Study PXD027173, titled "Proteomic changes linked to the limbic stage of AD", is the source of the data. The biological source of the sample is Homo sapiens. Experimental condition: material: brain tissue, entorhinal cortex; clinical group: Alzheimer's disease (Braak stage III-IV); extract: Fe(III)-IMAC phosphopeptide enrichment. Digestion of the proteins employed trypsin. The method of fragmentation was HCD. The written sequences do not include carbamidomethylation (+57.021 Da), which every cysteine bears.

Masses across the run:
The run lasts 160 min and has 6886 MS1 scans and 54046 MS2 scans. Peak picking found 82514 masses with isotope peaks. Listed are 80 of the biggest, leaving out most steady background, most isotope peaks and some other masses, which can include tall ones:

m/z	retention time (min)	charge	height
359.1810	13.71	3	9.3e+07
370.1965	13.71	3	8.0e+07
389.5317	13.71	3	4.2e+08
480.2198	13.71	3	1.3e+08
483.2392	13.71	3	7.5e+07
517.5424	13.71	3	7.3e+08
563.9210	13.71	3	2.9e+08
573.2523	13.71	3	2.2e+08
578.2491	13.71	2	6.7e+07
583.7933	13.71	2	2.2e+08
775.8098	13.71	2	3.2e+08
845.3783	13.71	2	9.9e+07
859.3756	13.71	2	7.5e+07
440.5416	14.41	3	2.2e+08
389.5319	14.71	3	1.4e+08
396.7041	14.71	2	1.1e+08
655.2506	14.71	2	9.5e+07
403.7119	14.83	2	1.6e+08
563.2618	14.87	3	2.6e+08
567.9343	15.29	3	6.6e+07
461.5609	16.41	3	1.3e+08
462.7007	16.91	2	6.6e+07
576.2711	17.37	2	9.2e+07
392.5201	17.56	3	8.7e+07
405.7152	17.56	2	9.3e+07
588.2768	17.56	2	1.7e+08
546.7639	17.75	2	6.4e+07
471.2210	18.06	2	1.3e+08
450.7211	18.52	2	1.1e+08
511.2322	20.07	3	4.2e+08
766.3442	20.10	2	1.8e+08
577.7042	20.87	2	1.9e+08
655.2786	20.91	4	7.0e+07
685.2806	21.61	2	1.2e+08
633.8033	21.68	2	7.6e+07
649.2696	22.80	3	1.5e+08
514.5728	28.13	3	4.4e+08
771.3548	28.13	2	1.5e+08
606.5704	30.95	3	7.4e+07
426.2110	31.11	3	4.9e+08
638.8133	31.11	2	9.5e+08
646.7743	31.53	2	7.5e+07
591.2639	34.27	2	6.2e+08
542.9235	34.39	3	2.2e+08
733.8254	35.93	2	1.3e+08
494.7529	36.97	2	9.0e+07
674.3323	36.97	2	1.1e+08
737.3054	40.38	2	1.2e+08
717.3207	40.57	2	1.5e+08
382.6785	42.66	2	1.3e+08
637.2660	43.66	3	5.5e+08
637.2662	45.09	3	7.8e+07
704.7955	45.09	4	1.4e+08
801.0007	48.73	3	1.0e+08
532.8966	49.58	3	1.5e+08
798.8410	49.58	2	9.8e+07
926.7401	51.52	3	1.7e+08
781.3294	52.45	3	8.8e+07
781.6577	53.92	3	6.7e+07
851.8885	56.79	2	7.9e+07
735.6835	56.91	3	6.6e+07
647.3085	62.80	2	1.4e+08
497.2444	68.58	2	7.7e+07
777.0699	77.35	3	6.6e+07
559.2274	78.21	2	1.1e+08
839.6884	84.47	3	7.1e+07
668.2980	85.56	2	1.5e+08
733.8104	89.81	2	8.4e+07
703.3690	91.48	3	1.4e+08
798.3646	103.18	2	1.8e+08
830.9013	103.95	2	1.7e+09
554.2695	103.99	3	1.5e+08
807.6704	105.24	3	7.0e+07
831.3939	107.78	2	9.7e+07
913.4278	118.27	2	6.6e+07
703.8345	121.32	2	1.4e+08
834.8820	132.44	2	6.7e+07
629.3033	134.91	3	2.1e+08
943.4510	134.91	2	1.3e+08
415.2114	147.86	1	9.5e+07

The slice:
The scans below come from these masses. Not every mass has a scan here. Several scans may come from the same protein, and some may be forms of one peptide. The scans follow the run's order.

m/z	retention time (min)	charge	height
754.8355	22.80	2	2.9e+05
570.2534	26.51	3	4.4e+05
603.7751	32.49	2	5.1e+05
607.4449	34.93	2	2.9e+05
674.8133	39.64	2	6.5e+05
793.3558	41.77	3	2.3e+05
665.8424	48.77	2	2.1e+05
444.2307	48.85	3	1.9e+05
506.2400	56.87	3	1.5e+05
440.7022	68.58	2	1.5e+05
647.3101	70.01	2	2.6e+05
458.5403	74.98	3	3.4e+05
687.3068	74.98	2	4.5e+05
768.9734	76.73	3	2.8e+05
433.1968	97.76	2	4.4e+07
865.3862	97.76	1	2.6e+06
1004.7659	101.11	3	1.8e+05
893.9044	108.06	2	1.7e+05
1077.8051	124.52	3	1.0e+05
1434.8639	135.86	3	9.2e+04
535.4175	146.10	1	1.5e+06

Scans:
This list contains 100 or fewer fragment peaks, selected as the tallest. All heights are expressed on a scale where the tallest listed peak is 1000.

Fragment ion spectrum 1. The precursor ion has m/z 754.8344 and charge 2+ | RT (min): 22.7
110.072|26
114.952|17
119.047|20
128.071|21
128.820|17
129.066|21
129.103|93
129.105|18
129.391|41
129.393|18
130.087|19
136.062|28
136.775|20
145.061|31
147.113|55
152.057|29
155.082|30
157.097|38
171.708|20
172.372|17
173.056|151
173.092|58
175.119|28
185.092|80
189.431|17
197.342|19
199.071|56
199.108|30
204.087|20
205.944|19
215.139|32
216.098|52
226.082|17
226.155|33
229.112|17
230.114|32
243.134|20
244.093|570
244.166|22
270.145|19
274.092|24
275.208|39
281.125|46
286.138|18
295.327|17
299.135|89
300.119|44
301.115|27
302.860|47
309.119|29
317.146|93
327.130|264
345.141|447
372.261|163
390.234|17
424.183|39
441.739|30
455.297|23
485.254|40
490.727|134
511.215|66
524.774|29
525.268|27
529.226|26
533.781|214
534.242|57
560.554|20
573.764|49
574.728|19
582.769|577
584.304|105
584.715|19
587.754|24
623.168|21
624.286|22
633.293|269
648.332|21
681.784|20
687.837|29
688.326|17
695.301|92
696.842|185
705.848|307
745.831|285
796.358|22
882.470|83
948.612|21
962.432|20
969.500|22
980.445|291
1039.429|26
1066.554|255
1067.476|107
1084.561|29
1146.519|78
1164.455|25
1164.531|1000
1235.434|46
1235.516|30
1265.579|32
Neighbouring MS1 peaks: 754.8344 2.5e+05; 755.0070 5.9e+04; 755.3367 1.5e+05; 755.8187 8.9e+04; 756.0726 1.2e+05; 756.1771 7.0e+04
Best candidate: DGATPSPSNET[Phospho]PKK - high
Source protein: Myristoylated alanine-rich C-kinase substrate (MARCKS, P29966)
Peaks accounted for: 147.113 is y1, 275.208 is y2, 372.261 is y3, 796.358 is y6, 980.445 is y8, 490.727 is y8^2+, 1067.476 is y9, 534.242 is y9^2+, 1164.531 is y10, 582.769 is y10^2+, 1265.579 is y11, 633.293 is y11^2+, 173.056 is b2, 244.093 is b3, 345.141 is b4, 529.226 is b6, 681.784 is b13^2+, 129.103 is y1-18, 130.087 is y1-17, 455.297 is y4-98, 882.470 is y8-98, 962.432 is y8-18, 441.739 is y8-98^2+, 969.500 is y9-98, 485.254 is y9-98^2+, 1066.554 is y10-98, 1146.519 is y10-18, 533.781 is y10-98^2+, 573.764 is y10-18^2+, 584.304 is y11-98^2+, 624.286 is y11-18^2+, 648.332 is y13-98^2+, 226.082 is b3-18, 327.130 is b4-18, 424.183 is b5-18, 511.215 is b6-18, 695.301 is b8-18, 1039.429 is b11-98, 145.061 is a2, 216.098 is a3, 317.146 is a4, 705.848 is precursor-98^2+, 745.831 is precursor-18^2+, 129.066 is internal-GA, 155.082 is internal-AT-18, 157.097 is internal-PS-28, 173.092 is internal-AT, 185.092 is internal-PS, 199.108 is internal-TP, 226.155 is internal-PK, 230.114 is internal-GAT, 270.145 is internal-ATP, 281.125 is internal-PSN-18, 286.138 is internal-TPS, 299.135 is internal-PSN

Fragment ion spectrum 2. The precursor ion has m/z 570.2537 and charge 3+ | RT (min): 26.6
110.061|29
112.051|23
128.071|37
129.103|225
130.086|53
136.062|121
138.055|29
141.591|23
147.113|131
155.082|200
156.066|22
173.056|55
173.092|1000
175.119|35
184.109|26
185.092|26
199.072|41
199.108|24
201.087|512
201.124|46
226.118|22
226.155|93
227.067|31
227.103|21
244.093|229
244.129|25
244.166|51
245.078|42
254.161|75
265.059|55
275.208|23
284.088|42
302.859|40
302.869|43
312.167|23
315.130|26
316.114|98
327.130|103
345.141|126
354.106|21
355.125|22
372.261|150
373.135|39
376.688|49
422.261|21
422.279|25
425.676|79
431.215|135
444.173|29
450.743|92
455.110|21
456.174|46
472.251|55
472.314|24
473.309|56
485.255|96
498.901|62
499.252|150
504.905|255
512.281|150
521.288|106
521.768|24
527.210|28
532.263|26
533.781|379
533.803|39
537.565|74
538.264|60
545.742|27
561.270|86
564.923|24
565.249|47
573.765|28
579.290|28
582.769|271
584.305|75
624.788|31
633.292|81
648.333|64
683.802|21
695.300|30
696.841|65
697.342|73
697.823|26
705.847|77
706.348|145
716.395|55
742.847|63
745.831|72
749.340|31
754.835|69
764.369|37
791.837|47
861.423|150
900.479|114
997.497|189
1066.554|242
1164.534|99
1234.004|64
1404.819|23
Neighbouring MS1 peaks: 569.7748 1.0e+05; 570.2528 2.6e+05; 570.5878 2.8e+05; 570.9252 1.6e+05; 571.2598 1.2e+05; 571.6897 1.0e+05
Relative to scan 1, the neutral mass is about 200.09 Da heavier. The peaks in common include that scan's y1, y2, y3, y10, y10^2+ and y11^2+. Moved by the same mass: that scan's b2 to 373.135 (b4 here), b3 to 444.173 (b5 here).
Best candidate: AEDGATPS[Phospho]PSNETPKK - high
Source protein: Myristoylated alanine-rich C-kinase substrate (MARCKS, P29966)
Peaks accounted for: 147.113 is y1, 275.208 is y2, 372.261 is y3, 473.309 is y4, 716.395 is y6, 900.479 is y8, 450.743 is y8^2+, 1164.534 is y10, 582.769 is y10^2+, 633.292 is y11^2+, 754.835 is y14^2+, 201.087 is b2, 316.114 is b3, 373.135 is b4, 444.173 is b5, 129.103 is y1-18, 130.086 is y1-17, 485.255 is y9-98^2+, 1066.554 is y10-98, 533.781 is y10-98^2+, 573.765 is y10-18^2+, 584.305 is y11-98^2+, 648.333 is y13-98^2+, 705.847 is y14-98^2+, 745.831 is y14-18^2+, 355.125 is b4-18, 527.210 is b6-18, 173.092 is a2, 345.141 is a4, 173.056 is internal-DG, 185.092 is internal-PS, 199.108 is internal-TP, 226.155 is internal-PK, 227.067 is internal-ED-18, 244.093 is internal-NE, 245.078 is internal-ED, 265.059 is internal-PS[Phospho]

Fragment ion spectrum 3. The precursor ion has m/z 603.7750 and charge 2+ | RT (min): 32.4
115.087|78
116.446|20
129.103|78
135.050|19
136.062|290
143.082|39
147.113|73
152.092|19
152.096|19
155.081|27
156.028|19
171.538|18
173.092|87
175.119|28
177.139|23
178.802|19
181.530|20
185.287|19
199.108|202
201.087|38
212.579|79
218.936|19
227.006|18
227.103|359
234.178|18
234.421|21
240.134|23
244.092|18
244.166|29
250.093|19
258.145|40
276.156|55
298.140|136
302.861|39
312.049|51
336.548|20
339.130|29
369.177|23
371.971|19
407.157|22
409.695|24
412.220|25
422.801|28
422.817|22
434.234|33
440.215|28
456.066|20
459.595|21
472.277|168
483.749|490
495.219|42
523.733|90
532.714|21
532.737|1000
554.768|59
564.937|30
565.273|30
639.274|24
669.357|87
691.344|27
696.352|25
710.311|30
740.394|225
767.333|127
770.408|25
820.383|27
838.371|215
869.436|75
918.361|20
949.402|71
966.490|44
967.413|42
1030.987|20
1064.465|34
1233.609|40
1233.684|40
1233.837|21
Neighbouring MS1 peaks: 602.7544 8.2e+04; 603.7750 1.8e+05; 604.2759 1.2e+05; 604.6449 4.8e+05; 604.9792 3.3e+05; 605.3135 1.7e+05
Best candidate: AAPEAGAS[Phospho]PVEK - high
Source protein: Myristoylated alanine-rich C-kinase substrate (MARCKS, P29966)
Peaks accounted for: 147.113 is y1, 276.156 is y2, 472.277 is y4, 639.274 is y5, 710.311 is y6, 767.333 is y7, 838.371 is y8, 967.413 is y9, 1064.465 is y10, 532.737 is y10^2+, 143.082 is b2, 240.134 is b3, 369.177 is b4, 440.215 is b5, 129.103 is y1-18, 258.145 is y2-18, 669.357 is y7-98, 740.394 is y8-98, 869.436 is y9-98, 949.402 is y9-18, 966.490 is y10-98, 483.749 is y10-98^2+, 523.733 is y10-18^2+, 115.087 is a2, 412.220 is a5, 173.092 is internal-EA-28, 199.108 is internal-PE-28, 201.087 is internal-EA, 227.103 is internal-PE, 298.140 is internal-APE

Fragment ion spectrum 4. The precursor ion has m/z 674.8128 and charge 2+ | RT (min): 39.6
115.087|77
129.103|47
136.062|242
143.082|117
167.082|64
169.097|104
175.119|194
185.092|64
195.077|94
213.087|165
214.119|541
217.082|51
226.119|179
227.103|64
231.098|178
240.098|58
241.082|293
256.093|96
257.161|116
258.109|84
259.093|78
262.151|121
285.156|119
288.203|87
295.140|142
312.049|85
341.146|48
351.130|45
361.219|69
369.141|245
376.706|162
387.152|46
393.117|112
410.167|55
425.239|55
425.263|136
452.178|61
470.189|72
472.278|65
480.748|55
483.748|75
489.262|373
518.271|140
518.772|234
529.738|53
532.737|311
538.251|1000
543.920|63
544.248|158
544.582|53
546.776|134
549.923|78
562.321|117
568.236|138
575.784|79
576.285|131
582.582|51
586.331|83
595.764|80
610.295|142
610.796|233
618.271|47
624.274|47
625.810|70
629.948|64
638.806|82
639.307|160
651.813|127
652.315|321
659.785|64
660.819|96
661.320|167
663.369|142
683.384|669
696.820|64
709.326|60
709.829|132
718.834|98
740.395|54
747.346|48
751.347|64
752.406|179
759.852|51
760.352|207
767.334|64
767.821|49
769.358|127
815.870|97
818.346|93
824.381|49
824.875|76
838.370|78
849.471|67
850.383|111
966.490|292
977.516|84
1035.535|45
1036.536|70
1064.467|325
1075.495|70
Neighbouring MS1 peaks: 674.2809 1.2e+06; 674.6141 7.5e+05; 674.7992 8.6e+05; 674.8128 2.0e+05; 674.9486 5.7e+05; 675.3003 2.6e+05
Compared with scan 3, this peptide measures about 142.08 Da heavier. The peaks in common include scan 3's b2, y4, y7, y8, y10 and y10^2+.
Best candidate: AAAAPEAGAS[Phospho]PVEK - high
Source protein: Myristoylated alanine-rich C-kinase substrate (MARCKS, P29966)
Peaks accounted for: 472.278 is y4, 767.334 is y7, 838.370 is y8, 1064.467 is y10, 532.737 is y10^2+, 143.082 is b2, 214.119 is b3, 285.156 is b4, 639.307 is b8, 129.103 is y1-18, 740.395 is y8-98, 966.490 is y10-98, 483.748 is y10-98^2+, 115.087 is a2, 257.161 is a4

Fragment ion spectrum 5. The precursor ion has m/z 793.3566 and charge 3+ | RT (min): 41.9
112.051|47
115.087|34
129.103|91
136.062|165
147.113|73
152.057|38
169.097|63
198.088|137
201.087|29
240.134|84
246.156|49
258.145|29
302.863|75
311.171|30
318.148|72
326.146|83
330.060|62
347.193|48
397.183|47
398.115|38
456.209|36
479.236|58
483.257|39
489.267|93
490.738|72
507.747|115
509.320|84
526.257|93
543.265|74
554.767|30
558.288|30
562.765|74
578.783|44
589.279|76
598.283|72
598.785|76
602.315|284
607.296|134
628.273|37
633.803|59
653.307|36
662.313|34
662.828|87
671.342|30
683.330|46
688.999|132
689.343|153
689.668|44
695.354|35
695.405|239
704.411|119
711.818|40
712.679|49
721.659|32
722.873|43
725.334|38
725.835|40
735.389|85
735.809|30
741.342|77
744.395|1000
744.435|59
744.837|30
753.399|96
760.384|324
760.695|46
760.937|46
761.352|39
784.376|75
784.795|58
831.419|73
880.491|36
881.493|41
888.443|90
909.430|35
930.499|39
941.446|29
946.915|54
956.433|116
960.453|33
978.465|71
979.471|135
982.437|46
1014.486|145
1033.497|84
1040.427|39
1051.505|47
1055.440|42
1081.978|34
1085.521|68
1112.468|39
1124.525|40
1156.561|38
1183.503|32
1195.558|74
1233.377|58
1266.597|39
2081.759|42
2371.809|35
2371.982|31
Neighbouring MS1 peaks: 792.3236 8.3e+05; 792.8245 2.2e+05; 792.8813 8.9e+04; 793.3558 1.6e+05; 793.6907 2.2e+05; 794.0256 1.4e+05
Best candidate: GSAPAADKEEPAAAGS[Phospho]GAASPSAAEK - high
Source protein: Myristoylated alanine-rich C-kinase substrate (MARCKS, P29966)
Peaks accounted for: 147.113 is y1, 347.193 is y3, 602.315 is y6, 689.343 is y7, 760.384 is y8, 831.419 is y9, 888.443 is y10, 1055.440 is y11, 1112.468 is y12, 1183.503 is y13, 711.818 is y16^2+, 1081.978 is y23^2+, 721.659 is y23^3+, 956.433 is b10, 1124.525 is b12, 562.765 is b12^2+, 1195.558 is b13, 598.283 is b13^2+, 1266.597 is b14, 633.803 is b14^2+, 662.313 is b15^2+, 129.103 is y1-18, 258.145 is y2-18, 671.342 is y7-18, 479.236 is y11-98^2+, 1014.486 is y12-98, 507.747 is y12-98^2+, 1085.521 is y13-98, 543.265 is y13-98^2+, 1156.561 is y14-98, 578.783 is y14-98^2+, 662.828 is y16-98^2+, 198.088 is b3-18, 589.279 is b13-18^2+, 653.307 is b15-18^2+, 725.334 is b17-98^2+, 760.695 is precursor-98^3+, 240.134 is internal-APA, 311.171 is internal-APAA, 456.209 is internal-PSAAE, 483.257 is internal-PAADK, 598.785 is b13^2+ isotope, 725.835 is b17-98^2+ isotope

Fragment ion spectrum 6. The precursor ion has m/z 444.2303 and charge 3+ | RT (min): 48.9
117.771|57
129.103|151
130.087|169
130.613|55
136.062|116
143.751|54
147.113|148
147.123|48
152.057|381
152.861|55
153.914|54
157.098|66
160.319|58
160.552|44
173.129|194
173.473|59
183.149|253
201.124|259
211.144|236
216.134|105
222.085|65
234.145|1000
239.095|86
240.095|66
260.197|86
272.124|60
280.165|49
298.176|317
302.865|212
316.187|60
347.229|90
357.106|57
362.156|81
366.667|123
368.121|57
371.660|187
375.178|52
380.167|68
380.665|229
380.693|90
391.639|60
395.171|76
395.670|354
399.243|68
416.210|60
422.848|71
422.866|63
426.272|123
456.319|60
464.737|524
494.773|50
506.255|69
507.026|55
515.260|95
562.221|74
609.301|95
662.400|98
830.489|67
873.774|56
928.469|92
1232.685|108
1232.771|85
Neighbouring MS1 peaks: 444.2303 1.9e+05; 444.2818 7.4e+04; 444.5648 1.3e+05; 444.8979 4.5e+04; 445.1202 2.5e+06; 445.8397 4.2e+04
Best candidate: LSTTPAHS[Phospho]PVLK - high
Source protein: Angiomotin-like protein 1 (AMOTL1, Q8IY63)
Peaks accounted for: 147.113 is y1, 260.197 is y2, 456.319 is y4, 380.693 is y6^2+, 416.210 is y7^2+, 928.469 is y8, 464.737 is y8^2+, 515.260 is y9^2+, 609.301 is y11^2+, 201.124 is b2, 129.103 is y1-18, 130.087 is y1-17, 662.400 is y6-98, 830.489 is y8-98, 506.255 is y9-18^2+, 173.129 is a2

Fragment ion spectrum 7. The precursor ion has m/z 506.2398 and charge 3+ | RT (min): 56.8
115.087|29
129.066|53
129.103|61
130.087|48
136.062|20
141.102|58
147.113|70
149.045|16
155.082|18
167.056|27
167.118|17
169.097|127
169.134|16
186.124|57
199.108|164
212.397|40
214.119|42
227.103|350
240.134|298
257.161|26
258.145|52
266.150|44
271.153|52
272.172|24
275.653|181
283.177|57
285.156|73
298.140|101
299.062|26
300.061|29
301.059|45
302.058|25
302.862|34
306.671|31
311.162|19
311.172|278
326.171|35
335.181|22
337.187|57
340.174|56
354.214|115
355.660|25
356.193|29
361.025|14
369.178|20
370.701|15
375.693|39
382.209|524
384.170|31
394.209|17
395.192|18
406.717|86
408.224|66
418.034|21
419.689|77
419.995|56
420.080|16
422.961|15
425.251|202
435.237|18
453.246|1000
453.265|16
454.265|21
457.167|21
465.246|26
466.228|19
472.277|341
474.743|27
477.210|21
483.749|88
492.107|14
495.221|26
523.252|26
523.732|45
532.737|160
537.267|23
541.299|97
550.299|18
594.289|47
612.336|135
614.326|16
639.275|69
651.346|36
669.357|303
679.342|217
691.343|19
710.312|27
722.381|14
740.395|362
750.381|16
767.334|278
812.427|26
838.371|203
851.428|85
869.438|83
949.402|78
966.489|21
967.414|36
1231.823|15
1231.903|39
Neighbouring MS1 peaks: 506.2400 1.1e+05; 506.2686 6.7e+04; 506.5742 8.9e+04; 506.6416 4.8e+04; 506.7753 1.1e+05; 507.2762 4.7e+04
Relative to scan 4, this peptide measures about 168.09 Da heavier. The peaks in common include scan 4's y4, y7, y8 and y10^2+. Shifted by that mass: scan 4's b2 to 311.172 (b4 here), b3 to 382.209 (b5 here), b4 to 453.246 (b6 here).
Best candidate: PAAAAAPEAGAS[Phospho]PVEK - high
Source protein: Myristoylated alanine-rich C-kinase substrate (MARCKS, P29966)
Peaks accounted for: 147.113 is y1, 472.277 is y4, 639.275 is y5, 710.312 is y6, 355.660 is y6^2+, 767.334 is y7, 384.170 is y7^2+, 838.371 is y8, 419.689 is y8^2+, 967.414 is y9, 532.737 is y10^2+, 169.097 is b2, 240.134 is b3, 311.172 is b4, 382.209 is b5, 453.246 is b6, 550.299 is b7, 679.342 is b8, 750.381 is b9, 129.103 is y1-18, 130.087 is y1-17, 258.145 is y2-18, 454.265 is y4-18, 541.299 is y5-98, 271.153 is y5-98^2+, 612.336 is y6-98, 306.671 is y6-98^2+, 669.357 is y7-98, 335.181 is y7-98^2+, 740.395 is y8-98, 370.701 is y8-98^2+, 869.438 is y9-98, 949.402 is y9-18, 966.489 is y10-98, 483.749 is y10-98^2+, 523.732 is y10-18^2+, 435.237 is b6-18, 141.102 is a2, 283.177 is a4, 354.214 is a5, 425.251 is a6, 651.346 is a8, 722.381 is a9, 129.066 is internal-AG, 199.108 is internal-PE-28, 214.119 is internal-AAA, 227.103 is internal-PE, 285.156 is internal-AAAA, 298.140 is internal-APE, 326.171 is internal-PVE, 369.178 is internal-AAPE

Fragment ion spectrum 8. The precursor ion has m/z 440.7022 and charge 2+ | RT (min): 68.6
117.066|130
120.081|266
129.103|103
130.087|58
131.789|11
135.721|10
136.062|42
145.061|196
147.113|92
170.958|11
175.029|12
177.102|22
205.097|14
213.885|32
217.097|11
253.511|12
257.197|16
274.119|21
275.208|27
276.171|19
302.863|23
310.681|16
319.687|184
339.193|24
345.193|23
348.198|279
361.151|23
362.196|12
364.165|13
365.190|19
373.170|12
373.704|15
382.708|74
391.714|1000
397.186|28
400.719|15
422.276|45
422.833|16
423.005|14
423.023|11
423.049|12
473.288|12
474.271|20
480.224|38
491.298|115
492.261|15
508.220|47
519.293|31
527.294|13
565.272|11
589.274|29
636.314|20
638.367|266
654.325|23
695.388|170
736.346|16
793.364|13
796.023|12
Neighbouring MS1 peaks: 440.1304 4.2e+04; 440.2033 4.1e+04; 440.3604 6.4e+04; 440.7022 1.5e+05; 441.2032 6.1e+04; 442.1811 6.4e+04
Best candidate: SGFS[Phospho]FKK - high
Source protein: Myristoylated alanine-rich C-kinase substrate (MARCKS, P29966)
Peaks accounted for: 147.113 is y1, 275.208 is y2, 422.276 is y3, 589.274 is y4, 736.346 is y5, 793.364 is y6, 397.186 is y6^2+, 145.061 is b2, 129.103 is y1-18, 130.087 is y1-17, 257.197 is y2-18, 491.298 is y4-98, 638.367 is y5-98, 319.687 is y5-98^2+, 695.388 is y6-98, 348.198 is y6-98^2+, 274.119 is b3-18, 361.151 is b4-98, 508.220 is b5-98, 636.314 is b6-98, 117.066 is a2, 391.714 is precursor-98^2+, 177.102 is internal-GF-28, 205.097 is internal-GF, 276.171 is internal-FK, 120.081 is immonium F

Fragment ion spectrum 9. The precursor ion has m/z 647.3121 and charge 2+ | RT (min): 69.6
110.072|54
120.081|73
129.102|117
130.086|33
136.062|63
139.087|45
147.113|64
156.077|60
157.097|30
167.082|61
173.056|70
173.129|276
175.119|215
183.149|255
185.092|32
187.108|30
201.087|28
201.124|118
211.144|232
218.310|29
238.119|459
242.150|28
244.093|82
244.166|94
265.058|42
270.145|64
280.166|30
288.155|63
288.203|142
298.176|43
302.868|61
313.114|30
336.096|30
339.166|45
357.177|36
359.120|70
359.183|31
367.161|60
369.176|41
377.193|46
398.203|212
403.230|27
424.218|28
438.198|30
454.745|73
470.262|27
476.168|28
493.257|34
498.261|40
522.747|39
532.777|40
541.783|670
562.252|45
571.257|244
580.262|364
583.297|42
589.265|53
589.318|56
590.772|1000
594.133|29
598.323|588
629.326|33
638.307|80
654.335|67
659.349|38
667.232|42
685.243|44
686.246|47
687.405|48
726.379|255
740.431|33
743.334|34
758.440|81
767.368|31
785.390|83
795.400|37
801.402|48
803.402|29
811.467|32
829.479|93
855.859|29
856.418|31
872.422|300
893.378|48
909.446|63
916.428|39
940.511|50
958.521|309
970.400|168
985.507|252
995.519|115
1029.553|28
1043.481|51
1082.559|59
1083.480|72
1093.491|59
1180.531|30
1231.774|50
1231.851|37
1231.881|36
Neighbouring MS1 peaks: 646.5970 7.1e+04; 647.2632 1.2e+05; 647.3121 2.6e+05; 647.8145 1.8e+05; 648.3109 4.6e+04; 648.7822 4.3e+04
Best candidate: IPLS[Phospho]GSNQEIR - fairly high; or IPLSGS[Phospho]NQEIR - very low
Source protein: Ermin (ERMN, Q8TAM6)
Peaks accounted for, assuming the first: 175.119 is y1, 288.203 is y2, 659.349 is y5, 803.402 is y7, 970.400 is y8, 1083.480 is y9, 1180.531 is y10, 590.772 is y10^2+, 211.144 is b2, 785.390 is y7-18, 872.422 is y8-98, 985.507 is y9-98, 493.257 is y9-98^2+, 1082.559 is y10-98, 541.783 is y10-98^2+, 183.149 is a2, 598.323 is precursor-98^2+, 638.307 is precursor-18^2+

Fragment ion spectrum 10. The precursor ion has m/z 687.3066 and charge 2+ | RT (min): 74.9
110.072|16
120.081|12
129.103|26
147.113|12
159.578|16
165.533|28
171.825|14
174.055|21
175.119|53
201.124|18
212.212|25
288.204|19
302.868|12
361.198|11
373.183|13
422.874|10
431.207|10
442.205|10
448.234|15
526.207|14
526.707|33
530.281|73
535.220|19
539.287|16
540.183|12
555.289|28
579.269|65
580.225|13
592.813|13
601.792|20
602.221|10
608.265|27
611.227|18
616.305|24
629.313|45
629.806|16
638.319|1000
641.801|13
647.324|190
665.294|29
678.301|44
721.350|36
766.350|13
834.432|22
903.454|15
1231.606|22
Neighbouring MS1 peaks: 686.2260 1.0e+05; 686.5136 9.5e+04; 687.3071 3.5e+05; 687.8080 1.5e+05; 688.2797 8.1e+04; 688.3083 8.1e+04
Best candidate: TDRS[Phospho]ILCCLR - high
Source protein: Prostaglandin E synthase 3 (PTGES3, Q15185)
Peaks accounted for: 175.119 is y1, 288.204 is y2, 448.234 is y3, 608.265 is y4, 721.350 is y5, 834.432 is y6, 579.269 is y8^2+, 373.183 is b3, 540.183 is b4, 766.350 is b6, 431.207 is y3-17, 903.454 is y7-98, 530.281 is y8-98^2+, 442.205 is b4-98, 555.289 is b5-98, 638.319 is precursor-98^2+, 678.301 is precursor-18^2+

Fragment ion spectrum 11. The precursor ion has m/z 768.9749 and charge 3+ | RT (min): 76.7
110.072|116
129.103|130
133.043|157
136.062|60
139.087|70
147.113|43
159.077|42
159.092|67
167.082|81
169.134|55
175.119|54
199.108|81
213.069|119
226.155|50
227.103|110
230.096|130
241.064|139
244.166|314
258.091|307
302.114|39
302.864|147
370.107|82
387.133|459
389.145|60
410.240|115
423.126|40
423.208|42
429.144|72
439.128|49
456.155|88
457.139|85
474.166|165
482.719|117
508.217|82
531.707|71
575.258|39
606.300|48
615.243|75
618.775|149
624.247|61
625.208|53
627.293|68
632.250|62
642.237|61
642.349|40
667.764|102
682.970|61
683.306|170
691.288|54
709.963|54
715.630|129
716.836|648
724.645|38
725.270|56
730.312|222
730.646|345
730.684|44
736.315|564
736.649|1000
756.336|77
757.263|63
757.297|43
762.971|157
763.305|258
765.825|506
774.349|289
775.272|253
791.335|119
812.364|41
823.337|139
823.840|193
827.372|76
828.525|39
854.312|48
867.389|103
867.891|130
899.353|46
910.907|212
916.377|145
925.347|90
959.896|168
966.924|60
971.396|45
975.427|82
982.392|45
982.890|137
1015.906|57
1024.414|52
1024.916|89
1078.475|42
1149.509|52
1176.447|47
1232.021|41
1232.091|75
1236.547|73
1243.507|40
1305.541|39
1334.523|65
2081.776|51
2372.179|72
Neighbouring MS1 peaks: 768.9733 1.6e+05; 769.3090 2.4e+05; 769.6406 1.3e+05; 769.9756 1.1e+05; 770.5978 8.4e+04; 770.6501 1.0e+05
Best candidate: CPESWDPVSAGGHAEGCPS[Phospho]PK - high
Source protein: Serine/threonine-protein kinase LMTK1 (AATK, Q6ZMQ8)
Peaks accounted for: 147.113 is y1, 244.166 is y2, 508.217 is y4, 725.270 is y6, 854.312 is y7, 925.347 is y8, 531.707 is y9^2+, 1176.447 is y11, 624.247 is y12^2+, 1334.523 is y13, 667.764 is y13^2+, 765.825 is y15^2+, 823.337 is y16^2+, 916.377 is y17^2+, 959.896 is y18^2+, 1024.414 is y19^2+, 715.630 is y20^3+, 258.091 is b2, 387.133 is b3, 474.166 is b4, 775.272 is b6, 971.396 is b8, 1243.507 is b12, 899.353 is b17^2+, 129.103 is y1-18, 226.155 is y2-18, 410.240 is y4-98, 627.293 is y6-98, 756.336 is y7-98, 827.372 is y8-98, 482.719 is y9-98^2+, 1078.475 is y11-98, 1149.509 is y12-98, 575.258 is y12-98^2+, 615.243 is y12-18^2+, 1236.547 is y13-98, 618.775 is y13-98^2+, 716.836 is y15-98^2+, 774.349 is y16-98^2+, 867.389 is y17-98^2+, 910.907 is y18-98^2+, 975.427 is y19-98^2+, 1015.906 is y19-17^2+, 456.155 is b4-18, 642.237 is b5-18, 757.263 is b6-18, 982.392 is b19-98^2+, 133.043 is a1, 230.096 is a2, 736.315 is precursor-98^3+, 762.971 is precursor-18^3+, 763.305 is precursor-17^3+, 159.077 is internal-SA, 199.108 is internal-PE-28, 227.103 is internal-PE, 302.114 is internal-WD, 389.145 is internal-SWD, 110.072 is immonium H, 159.092 is immonium W, 736.649 is precursor-98^3+ isotope, 823.840 is y16^2+ isotope, 867.891 is y17-98^2+ isotope, 1024.916 is y19^2+ isotope

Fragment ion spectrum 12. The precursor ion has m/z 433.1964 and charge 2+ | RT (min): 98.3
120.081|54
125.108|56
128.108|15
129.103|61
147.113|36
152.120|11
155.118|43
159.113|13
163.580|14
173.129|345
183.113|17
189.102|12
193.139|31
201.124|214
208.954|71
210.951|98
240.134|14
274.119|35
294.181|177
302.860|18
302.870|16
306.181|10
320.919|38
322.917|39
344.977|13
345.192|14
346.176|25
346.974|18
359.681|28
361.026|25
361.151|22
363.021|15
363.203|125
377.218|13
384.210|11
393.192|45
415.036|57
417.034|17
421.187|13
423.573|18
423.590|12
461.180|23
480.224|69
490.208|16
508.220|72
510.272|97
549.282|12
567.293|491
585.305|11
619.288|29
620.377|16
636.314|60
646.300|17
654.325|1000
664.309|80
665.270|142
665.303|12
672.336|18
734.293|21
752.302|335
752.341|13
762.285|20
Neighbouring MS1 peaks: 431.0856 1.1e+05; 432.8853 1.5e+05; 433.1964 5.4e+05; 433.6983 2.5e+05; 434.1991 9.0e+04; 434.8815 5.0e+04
Best candidate: LSGFS[Phospho]FK - high
Source protein: Myristoylated alanine-rich C-kinase substrate (MARCKS, P29966)
Peaks accounted for: 147.113 is y1, 294.181 is y2, 461.180 is y3, 665.270 is y5, 752.302 is y6, 201.124 is b2, 129.103 is y1-18, 363.203 is y3-98, 510.272 is y4-98, 567.293 is y5-98, 654.325 is y6-98, 734.293 is y6-18, 183.113 is b2-18, 240.134 is b3-18, 173.129 is a2, 384.210 is precursor-98^2+, 120.081 is immonium F

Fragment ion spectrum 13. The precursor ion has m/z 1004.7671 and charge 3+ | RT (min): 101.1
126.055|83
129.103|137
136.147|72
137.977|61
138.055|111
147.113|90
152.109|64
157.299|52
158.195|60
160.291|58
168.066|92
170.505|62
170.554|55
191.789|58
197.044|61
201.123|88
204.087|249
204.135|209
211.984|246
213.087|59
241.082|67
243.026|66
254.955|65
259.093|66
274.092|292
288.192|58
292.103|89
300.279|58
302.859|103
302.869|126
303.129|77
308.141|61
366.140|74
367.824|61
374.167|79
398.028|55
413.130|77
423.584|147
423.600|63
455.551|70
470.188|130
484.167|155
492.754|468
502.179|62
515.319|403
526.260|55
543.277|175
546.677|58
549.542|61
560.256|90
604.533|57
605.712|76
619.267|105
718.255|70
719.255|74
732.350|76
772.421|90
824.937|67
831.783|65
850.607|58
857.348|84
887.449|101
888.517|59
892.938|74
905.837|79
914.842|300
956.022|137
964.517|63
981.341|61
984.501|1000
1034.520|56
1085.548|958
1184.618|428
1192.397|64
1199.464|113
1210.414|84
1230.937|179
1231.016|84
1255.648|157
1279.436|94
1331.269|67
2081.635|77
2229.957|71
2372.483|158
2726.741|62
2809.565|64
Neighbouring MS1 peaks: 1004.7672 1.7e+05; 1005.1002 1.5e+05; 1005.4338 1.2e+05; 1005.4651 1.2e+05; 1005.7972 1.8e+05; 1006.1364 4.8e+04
Best candidate: EEGDASEDS[Phospho]PLSSASSQAVTPDEQPTLGK - fairly high
Source protein: Ermin (ERMN, Q8TAM6)
Peaks accounted for: 147.113 is y1, 204.135 is y2, 515.319 is y5, 772.421 is y7, 887.449 is y8, 984.501 is y9, 492.754 is y9^2+, 1085.548 is y10, 543.277 is y10^2+, 1184.618 is y11, 1255.648 is y12, 259.093 is b2, 502.179 is b5, 718.255 is b7, 1210.414 is b11, 129.103 is y1-18, 201.123 is y4-17^2+, 892.938 is y18-18^2+, 241.082 is b2-18, 413.130 is b4-18, 484.167 is b5-18, 1192.397 is b11-18, 1199.464 is b12-98, 1279.436 is b12-18, 213.087 is internal-PD, 303.129 is internal-SSQ, 374.167 is internal-ASSQ, 470.188 is internal-PDEQ

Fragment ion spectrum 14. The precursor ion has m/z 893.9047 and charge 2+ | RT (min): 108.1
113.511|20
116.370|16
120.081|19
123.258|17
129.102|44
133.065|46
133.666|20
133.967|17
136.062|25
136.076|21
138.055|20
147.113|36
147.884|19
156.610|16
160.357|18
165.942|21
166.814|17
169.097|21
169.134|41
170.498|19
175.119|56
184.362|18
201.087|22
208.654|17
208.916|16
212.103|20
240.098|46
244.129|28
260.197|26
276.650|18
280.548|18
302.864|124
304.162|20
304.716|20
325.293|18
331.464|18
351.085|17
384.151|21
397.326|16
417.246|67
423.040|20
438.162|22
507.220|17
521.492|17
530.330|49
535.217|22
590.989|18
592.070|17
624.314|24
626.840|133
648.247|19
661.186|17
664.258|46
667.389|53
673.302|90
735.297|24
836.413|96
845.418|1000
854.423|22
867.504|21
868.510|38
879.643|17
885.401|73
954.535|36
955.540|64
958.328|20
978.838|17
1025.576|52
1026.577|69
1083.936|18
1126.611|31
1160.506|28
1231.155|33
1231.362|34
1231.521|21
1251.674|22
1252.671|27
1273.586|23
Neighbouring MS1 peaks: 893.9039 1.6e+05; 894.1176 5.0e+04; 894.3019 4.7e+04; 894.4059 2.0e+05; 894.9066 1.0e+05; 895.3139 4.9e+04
Best candidate: [Gln->pyro-Glu]-QQES[Phospho]PEASSLHILER - high
Source protein: Ankyrin repeat domain-containing protein 24 (ANKRD24, Q8TF21)
Peaks accounted for: 175.119 is y1, 304.162 is y2, 417.246 is y3, 530.330 is y4, 667.389 is y5, 867.504 is y7, 954.535 is y8, 1025.576 is y9, 1251.674 is y11, 240.098 is b2, 438.162 is b4-98, 535.217 is b5-98, 664.258 is b6-98, 735.297 is b7-98, 212.103 is a2, 1252.671 is y11 isotope

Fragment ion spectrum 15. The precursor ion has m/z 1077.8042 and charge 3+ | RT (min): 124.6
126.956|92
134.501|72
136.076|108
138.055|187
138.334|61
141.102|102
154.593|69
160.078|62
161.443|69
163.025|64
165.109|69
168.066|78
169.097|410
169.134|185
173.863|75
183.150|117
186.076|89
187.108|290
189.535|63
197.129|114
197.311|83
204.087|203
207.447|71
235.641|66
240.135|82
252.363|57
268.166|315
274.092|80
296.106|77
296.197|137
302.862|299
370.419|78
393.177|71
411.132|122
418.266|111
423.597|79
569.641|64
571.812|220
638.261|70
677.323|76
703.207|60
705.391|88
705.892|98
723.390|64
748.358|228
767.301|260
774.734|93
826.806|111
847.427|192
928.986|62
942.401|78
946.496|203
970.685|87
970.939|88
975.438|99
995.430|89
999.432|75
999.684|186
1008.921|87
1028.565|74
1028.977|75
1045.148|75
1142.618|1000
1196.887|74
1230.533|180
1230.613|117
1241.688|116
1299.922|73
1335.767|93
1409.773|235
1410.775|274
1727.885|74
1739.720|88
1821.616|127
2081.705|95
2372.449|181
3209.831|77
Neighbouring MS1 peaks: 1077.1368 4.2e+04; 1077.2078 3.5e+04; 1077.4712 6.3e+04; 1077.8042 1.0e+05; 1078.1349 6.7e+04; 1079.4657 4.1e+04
Best candidate: CYSVQEPS[Phospho]EDSEEEAPAVPVVVAESQSAR via the M+2 peak - low; or CYSVQEPSEDS[Phospho]EEEAPAVPVVVAESQSAR via the M+2 peak - low
Source protein: Serine/threonine-protein kinase LMTK1 (AATK, Q6ZMQ8)
Peaks accounted for, assuming the first: 677.323 is y6, 748.358 is y7, 847.427 is y8, 946.496 is y9, 1142.618 is y11, 571.812 is y11^2+, 1241.688 is y12, 1409.773 is y14, 705.391 is y14^2+, 411.132 is b3, 638.261 is b5, 767.301 is b6, 296.106 is a2, 240.135 is internal-APA, 268.166 is internal-PAV, 296.197 is internal-VPV, 136.076 is immonium Y, 705.892 is y14^2+ isotope, 1410.775 is y14 isotope

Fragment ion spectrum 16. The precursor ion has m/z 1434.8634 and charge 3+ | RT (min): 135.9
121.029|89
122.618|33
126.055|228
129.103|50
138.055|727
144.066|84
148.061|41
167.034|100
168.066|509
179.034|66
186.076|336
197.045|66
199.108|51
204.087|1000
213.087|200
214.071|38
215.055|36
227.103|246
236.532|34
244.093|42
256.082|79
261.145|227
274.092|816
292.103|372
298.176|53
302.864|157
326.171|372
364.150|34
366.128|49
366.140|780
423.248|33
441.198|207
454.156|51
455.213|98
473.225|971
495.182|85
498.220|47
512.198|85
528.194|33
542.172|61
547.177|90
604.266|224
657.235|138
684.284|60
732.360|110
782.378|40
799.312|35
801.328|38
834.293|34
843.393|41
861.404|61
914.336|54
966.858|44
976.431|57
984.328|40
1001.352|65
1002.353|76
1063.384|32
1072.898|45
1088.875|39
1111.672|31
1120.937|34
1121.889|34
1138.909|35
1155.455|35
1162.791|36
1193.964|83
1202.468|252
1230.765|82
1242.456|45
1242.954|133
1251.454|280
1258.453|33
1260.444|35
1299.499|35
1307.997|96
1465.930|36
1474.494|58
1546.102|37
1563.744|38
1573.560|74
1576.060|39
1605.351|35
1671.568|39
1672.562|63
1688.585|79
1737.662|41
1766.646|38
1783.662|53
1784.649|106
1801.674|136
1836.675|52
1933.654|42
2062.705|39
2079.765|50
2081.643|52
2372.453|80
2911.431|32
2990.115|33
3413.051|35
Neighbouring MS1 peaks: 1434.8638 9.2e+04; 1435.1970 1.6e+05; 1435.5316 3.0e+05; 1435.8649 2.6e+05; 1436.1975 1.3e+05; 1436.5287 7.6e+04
Best candidate: FSEMMNNM[Oxidation]GGDEDVDLPEVDGADDDSQDS[Phospho]DDEKMPDLE - low; or FSEMM[Oxidation]NNMGGDEDVDLPEVDGADDDSQDS[Phospho]DDEKMPDLE - low; or FSEM[Oxidation]MNNMGGDEDVDLPEVDGADDDSQDS[Phospho]DDEKMPDLE - very low
Source protein: Prostaglandin E synthase 3 (PTGES3, Q15185)
Peaks accounted for, assuming the first: 148.061 is y1, 261.145 is y2, 473.225 is y4, 604.266 is y5, 732.360 is y6, 861.404 is y7, 976.431 is y8, 1258.453 is y10, 1933.654 is y16, 1088.875 is y19^2+, 1251.454 is y22^2+, 1307.997 is y23^2+, 364.150 is b3, 1001.352 is b8, 1474.494 is b13, 1573.560 is b14, 1688.585 is b15, 1801.674 is b16, 455.213 is y4-18, 843.393 is y7-18, 1202.468 is y22-98^2+, 1242.456 is y22-18^2+, 984.328 is b8-17, 1671.568 is b15-17, 1783.662 is b16-18, 1784.649 is b16-17, 244.093 is internal-DGA, 326.171 is internal-DLP, 441.198 is internal-PEVD, 498.220 is internal-PEVDG, 1002.353 is b8 isotope, 1672.562 is b15-17 isotope

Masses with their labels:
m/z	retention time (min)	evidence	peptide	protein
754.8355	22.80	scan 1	DGATPSPSNET[Phospho]PKK	MARCKS
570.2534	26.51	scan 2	AEDGATPS[Phospho]PSNETPKK	MARCKS
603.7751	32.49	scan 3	AAPEAGAS[Phospho]PVEK	MARCKS
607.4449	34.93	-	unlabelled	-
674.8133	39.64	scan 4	AAAAPEAGAS[Phospho]PVEK	MARCKS
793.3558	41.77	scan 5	GSAPAADKEEPAAAGS[Phospho]GAASPSAAEK	MARCKS
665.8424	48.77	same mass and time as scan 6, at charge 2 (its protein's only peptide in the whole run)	LSTTPAHS[Phospho]PVLK	AMOTL1 (rests on one peptide)
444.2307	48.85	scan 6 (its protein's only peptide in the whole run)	LSTTPAHS[Phospho]PVLK	AMOTL1 (rests on one peptide)
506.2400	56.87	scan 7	PAAAAAPEAGAS[Phospho]PVEK	MARCKS
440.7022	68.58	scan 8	SGFS[Phospho]FKK	MARCKS
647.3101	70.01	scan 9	IPLS[Phospho]GSNQEIR (site uncertain)	ERMN
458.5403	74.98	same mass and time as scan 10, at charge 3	TDRS[Phospho]ILCCLR	PTGES3
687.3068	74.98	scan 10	TDRS[Phospho]ILCCLR	PTGES3
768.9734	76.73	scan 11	CPESWDPVSAGGHAEGCPS[Phospho]PK	AATK
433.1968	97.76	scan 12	LSGFS[Phospho]FK	MARCKS
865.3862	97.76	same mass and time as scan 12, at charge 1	LSGFS[Phospho]FK	MARCKS
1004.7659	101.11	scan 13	EEGDASEDS[Phospho]PLSSASSQAVTPDEQPTLGK	ERMN
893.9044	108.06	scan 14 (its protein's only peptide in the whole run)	[Gln->pyro-Glu]-QQES[Phospho]PEASSLHILER	ANKRD24 (rests on one peptide)
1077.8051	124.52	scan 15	CYSVQEPS[Phospho]EDSEEEAPAVPVVVAESQSAR via the M+2 peak (site uncertain)	AATK
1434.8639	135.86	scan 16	FSEMMNNM[Oxidation]GGDEDVDLPEVDGADDDSQDS[Phospho]DDEKMPDLE (site uncertain)	PTGES3
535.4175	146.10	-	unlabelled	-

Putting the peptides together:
- Scans 1, 2, 3, 4, 5, 7, 8 and 12: 8 peptides of Myristoylated alanine-rich C-kinase substrate (MARCKS, P29966). These scans cover residues 62-87, 90-105, 138-153 and 166-173 of its 332 residues.
- Scans 9 and 13: 2 peptides of Ermin (ERMN, Q8TAM6). These scans cover residues 118-128 and 218-246 of its 284 residues.
- Scans 10 and 16: 2 peptides of Prostaglandin E synthase 3 (PTGES3, Q15185). These scans cover residues 69-78 and 123-160 of its 160 residues.
- Scans 11 and 15: 2 peptides of Serine/threonine-protein kinase LMTK1 (AATK, Q6ZMQ8). These scans cover residues 692-712 and 1177-1205 of its 1374 residues.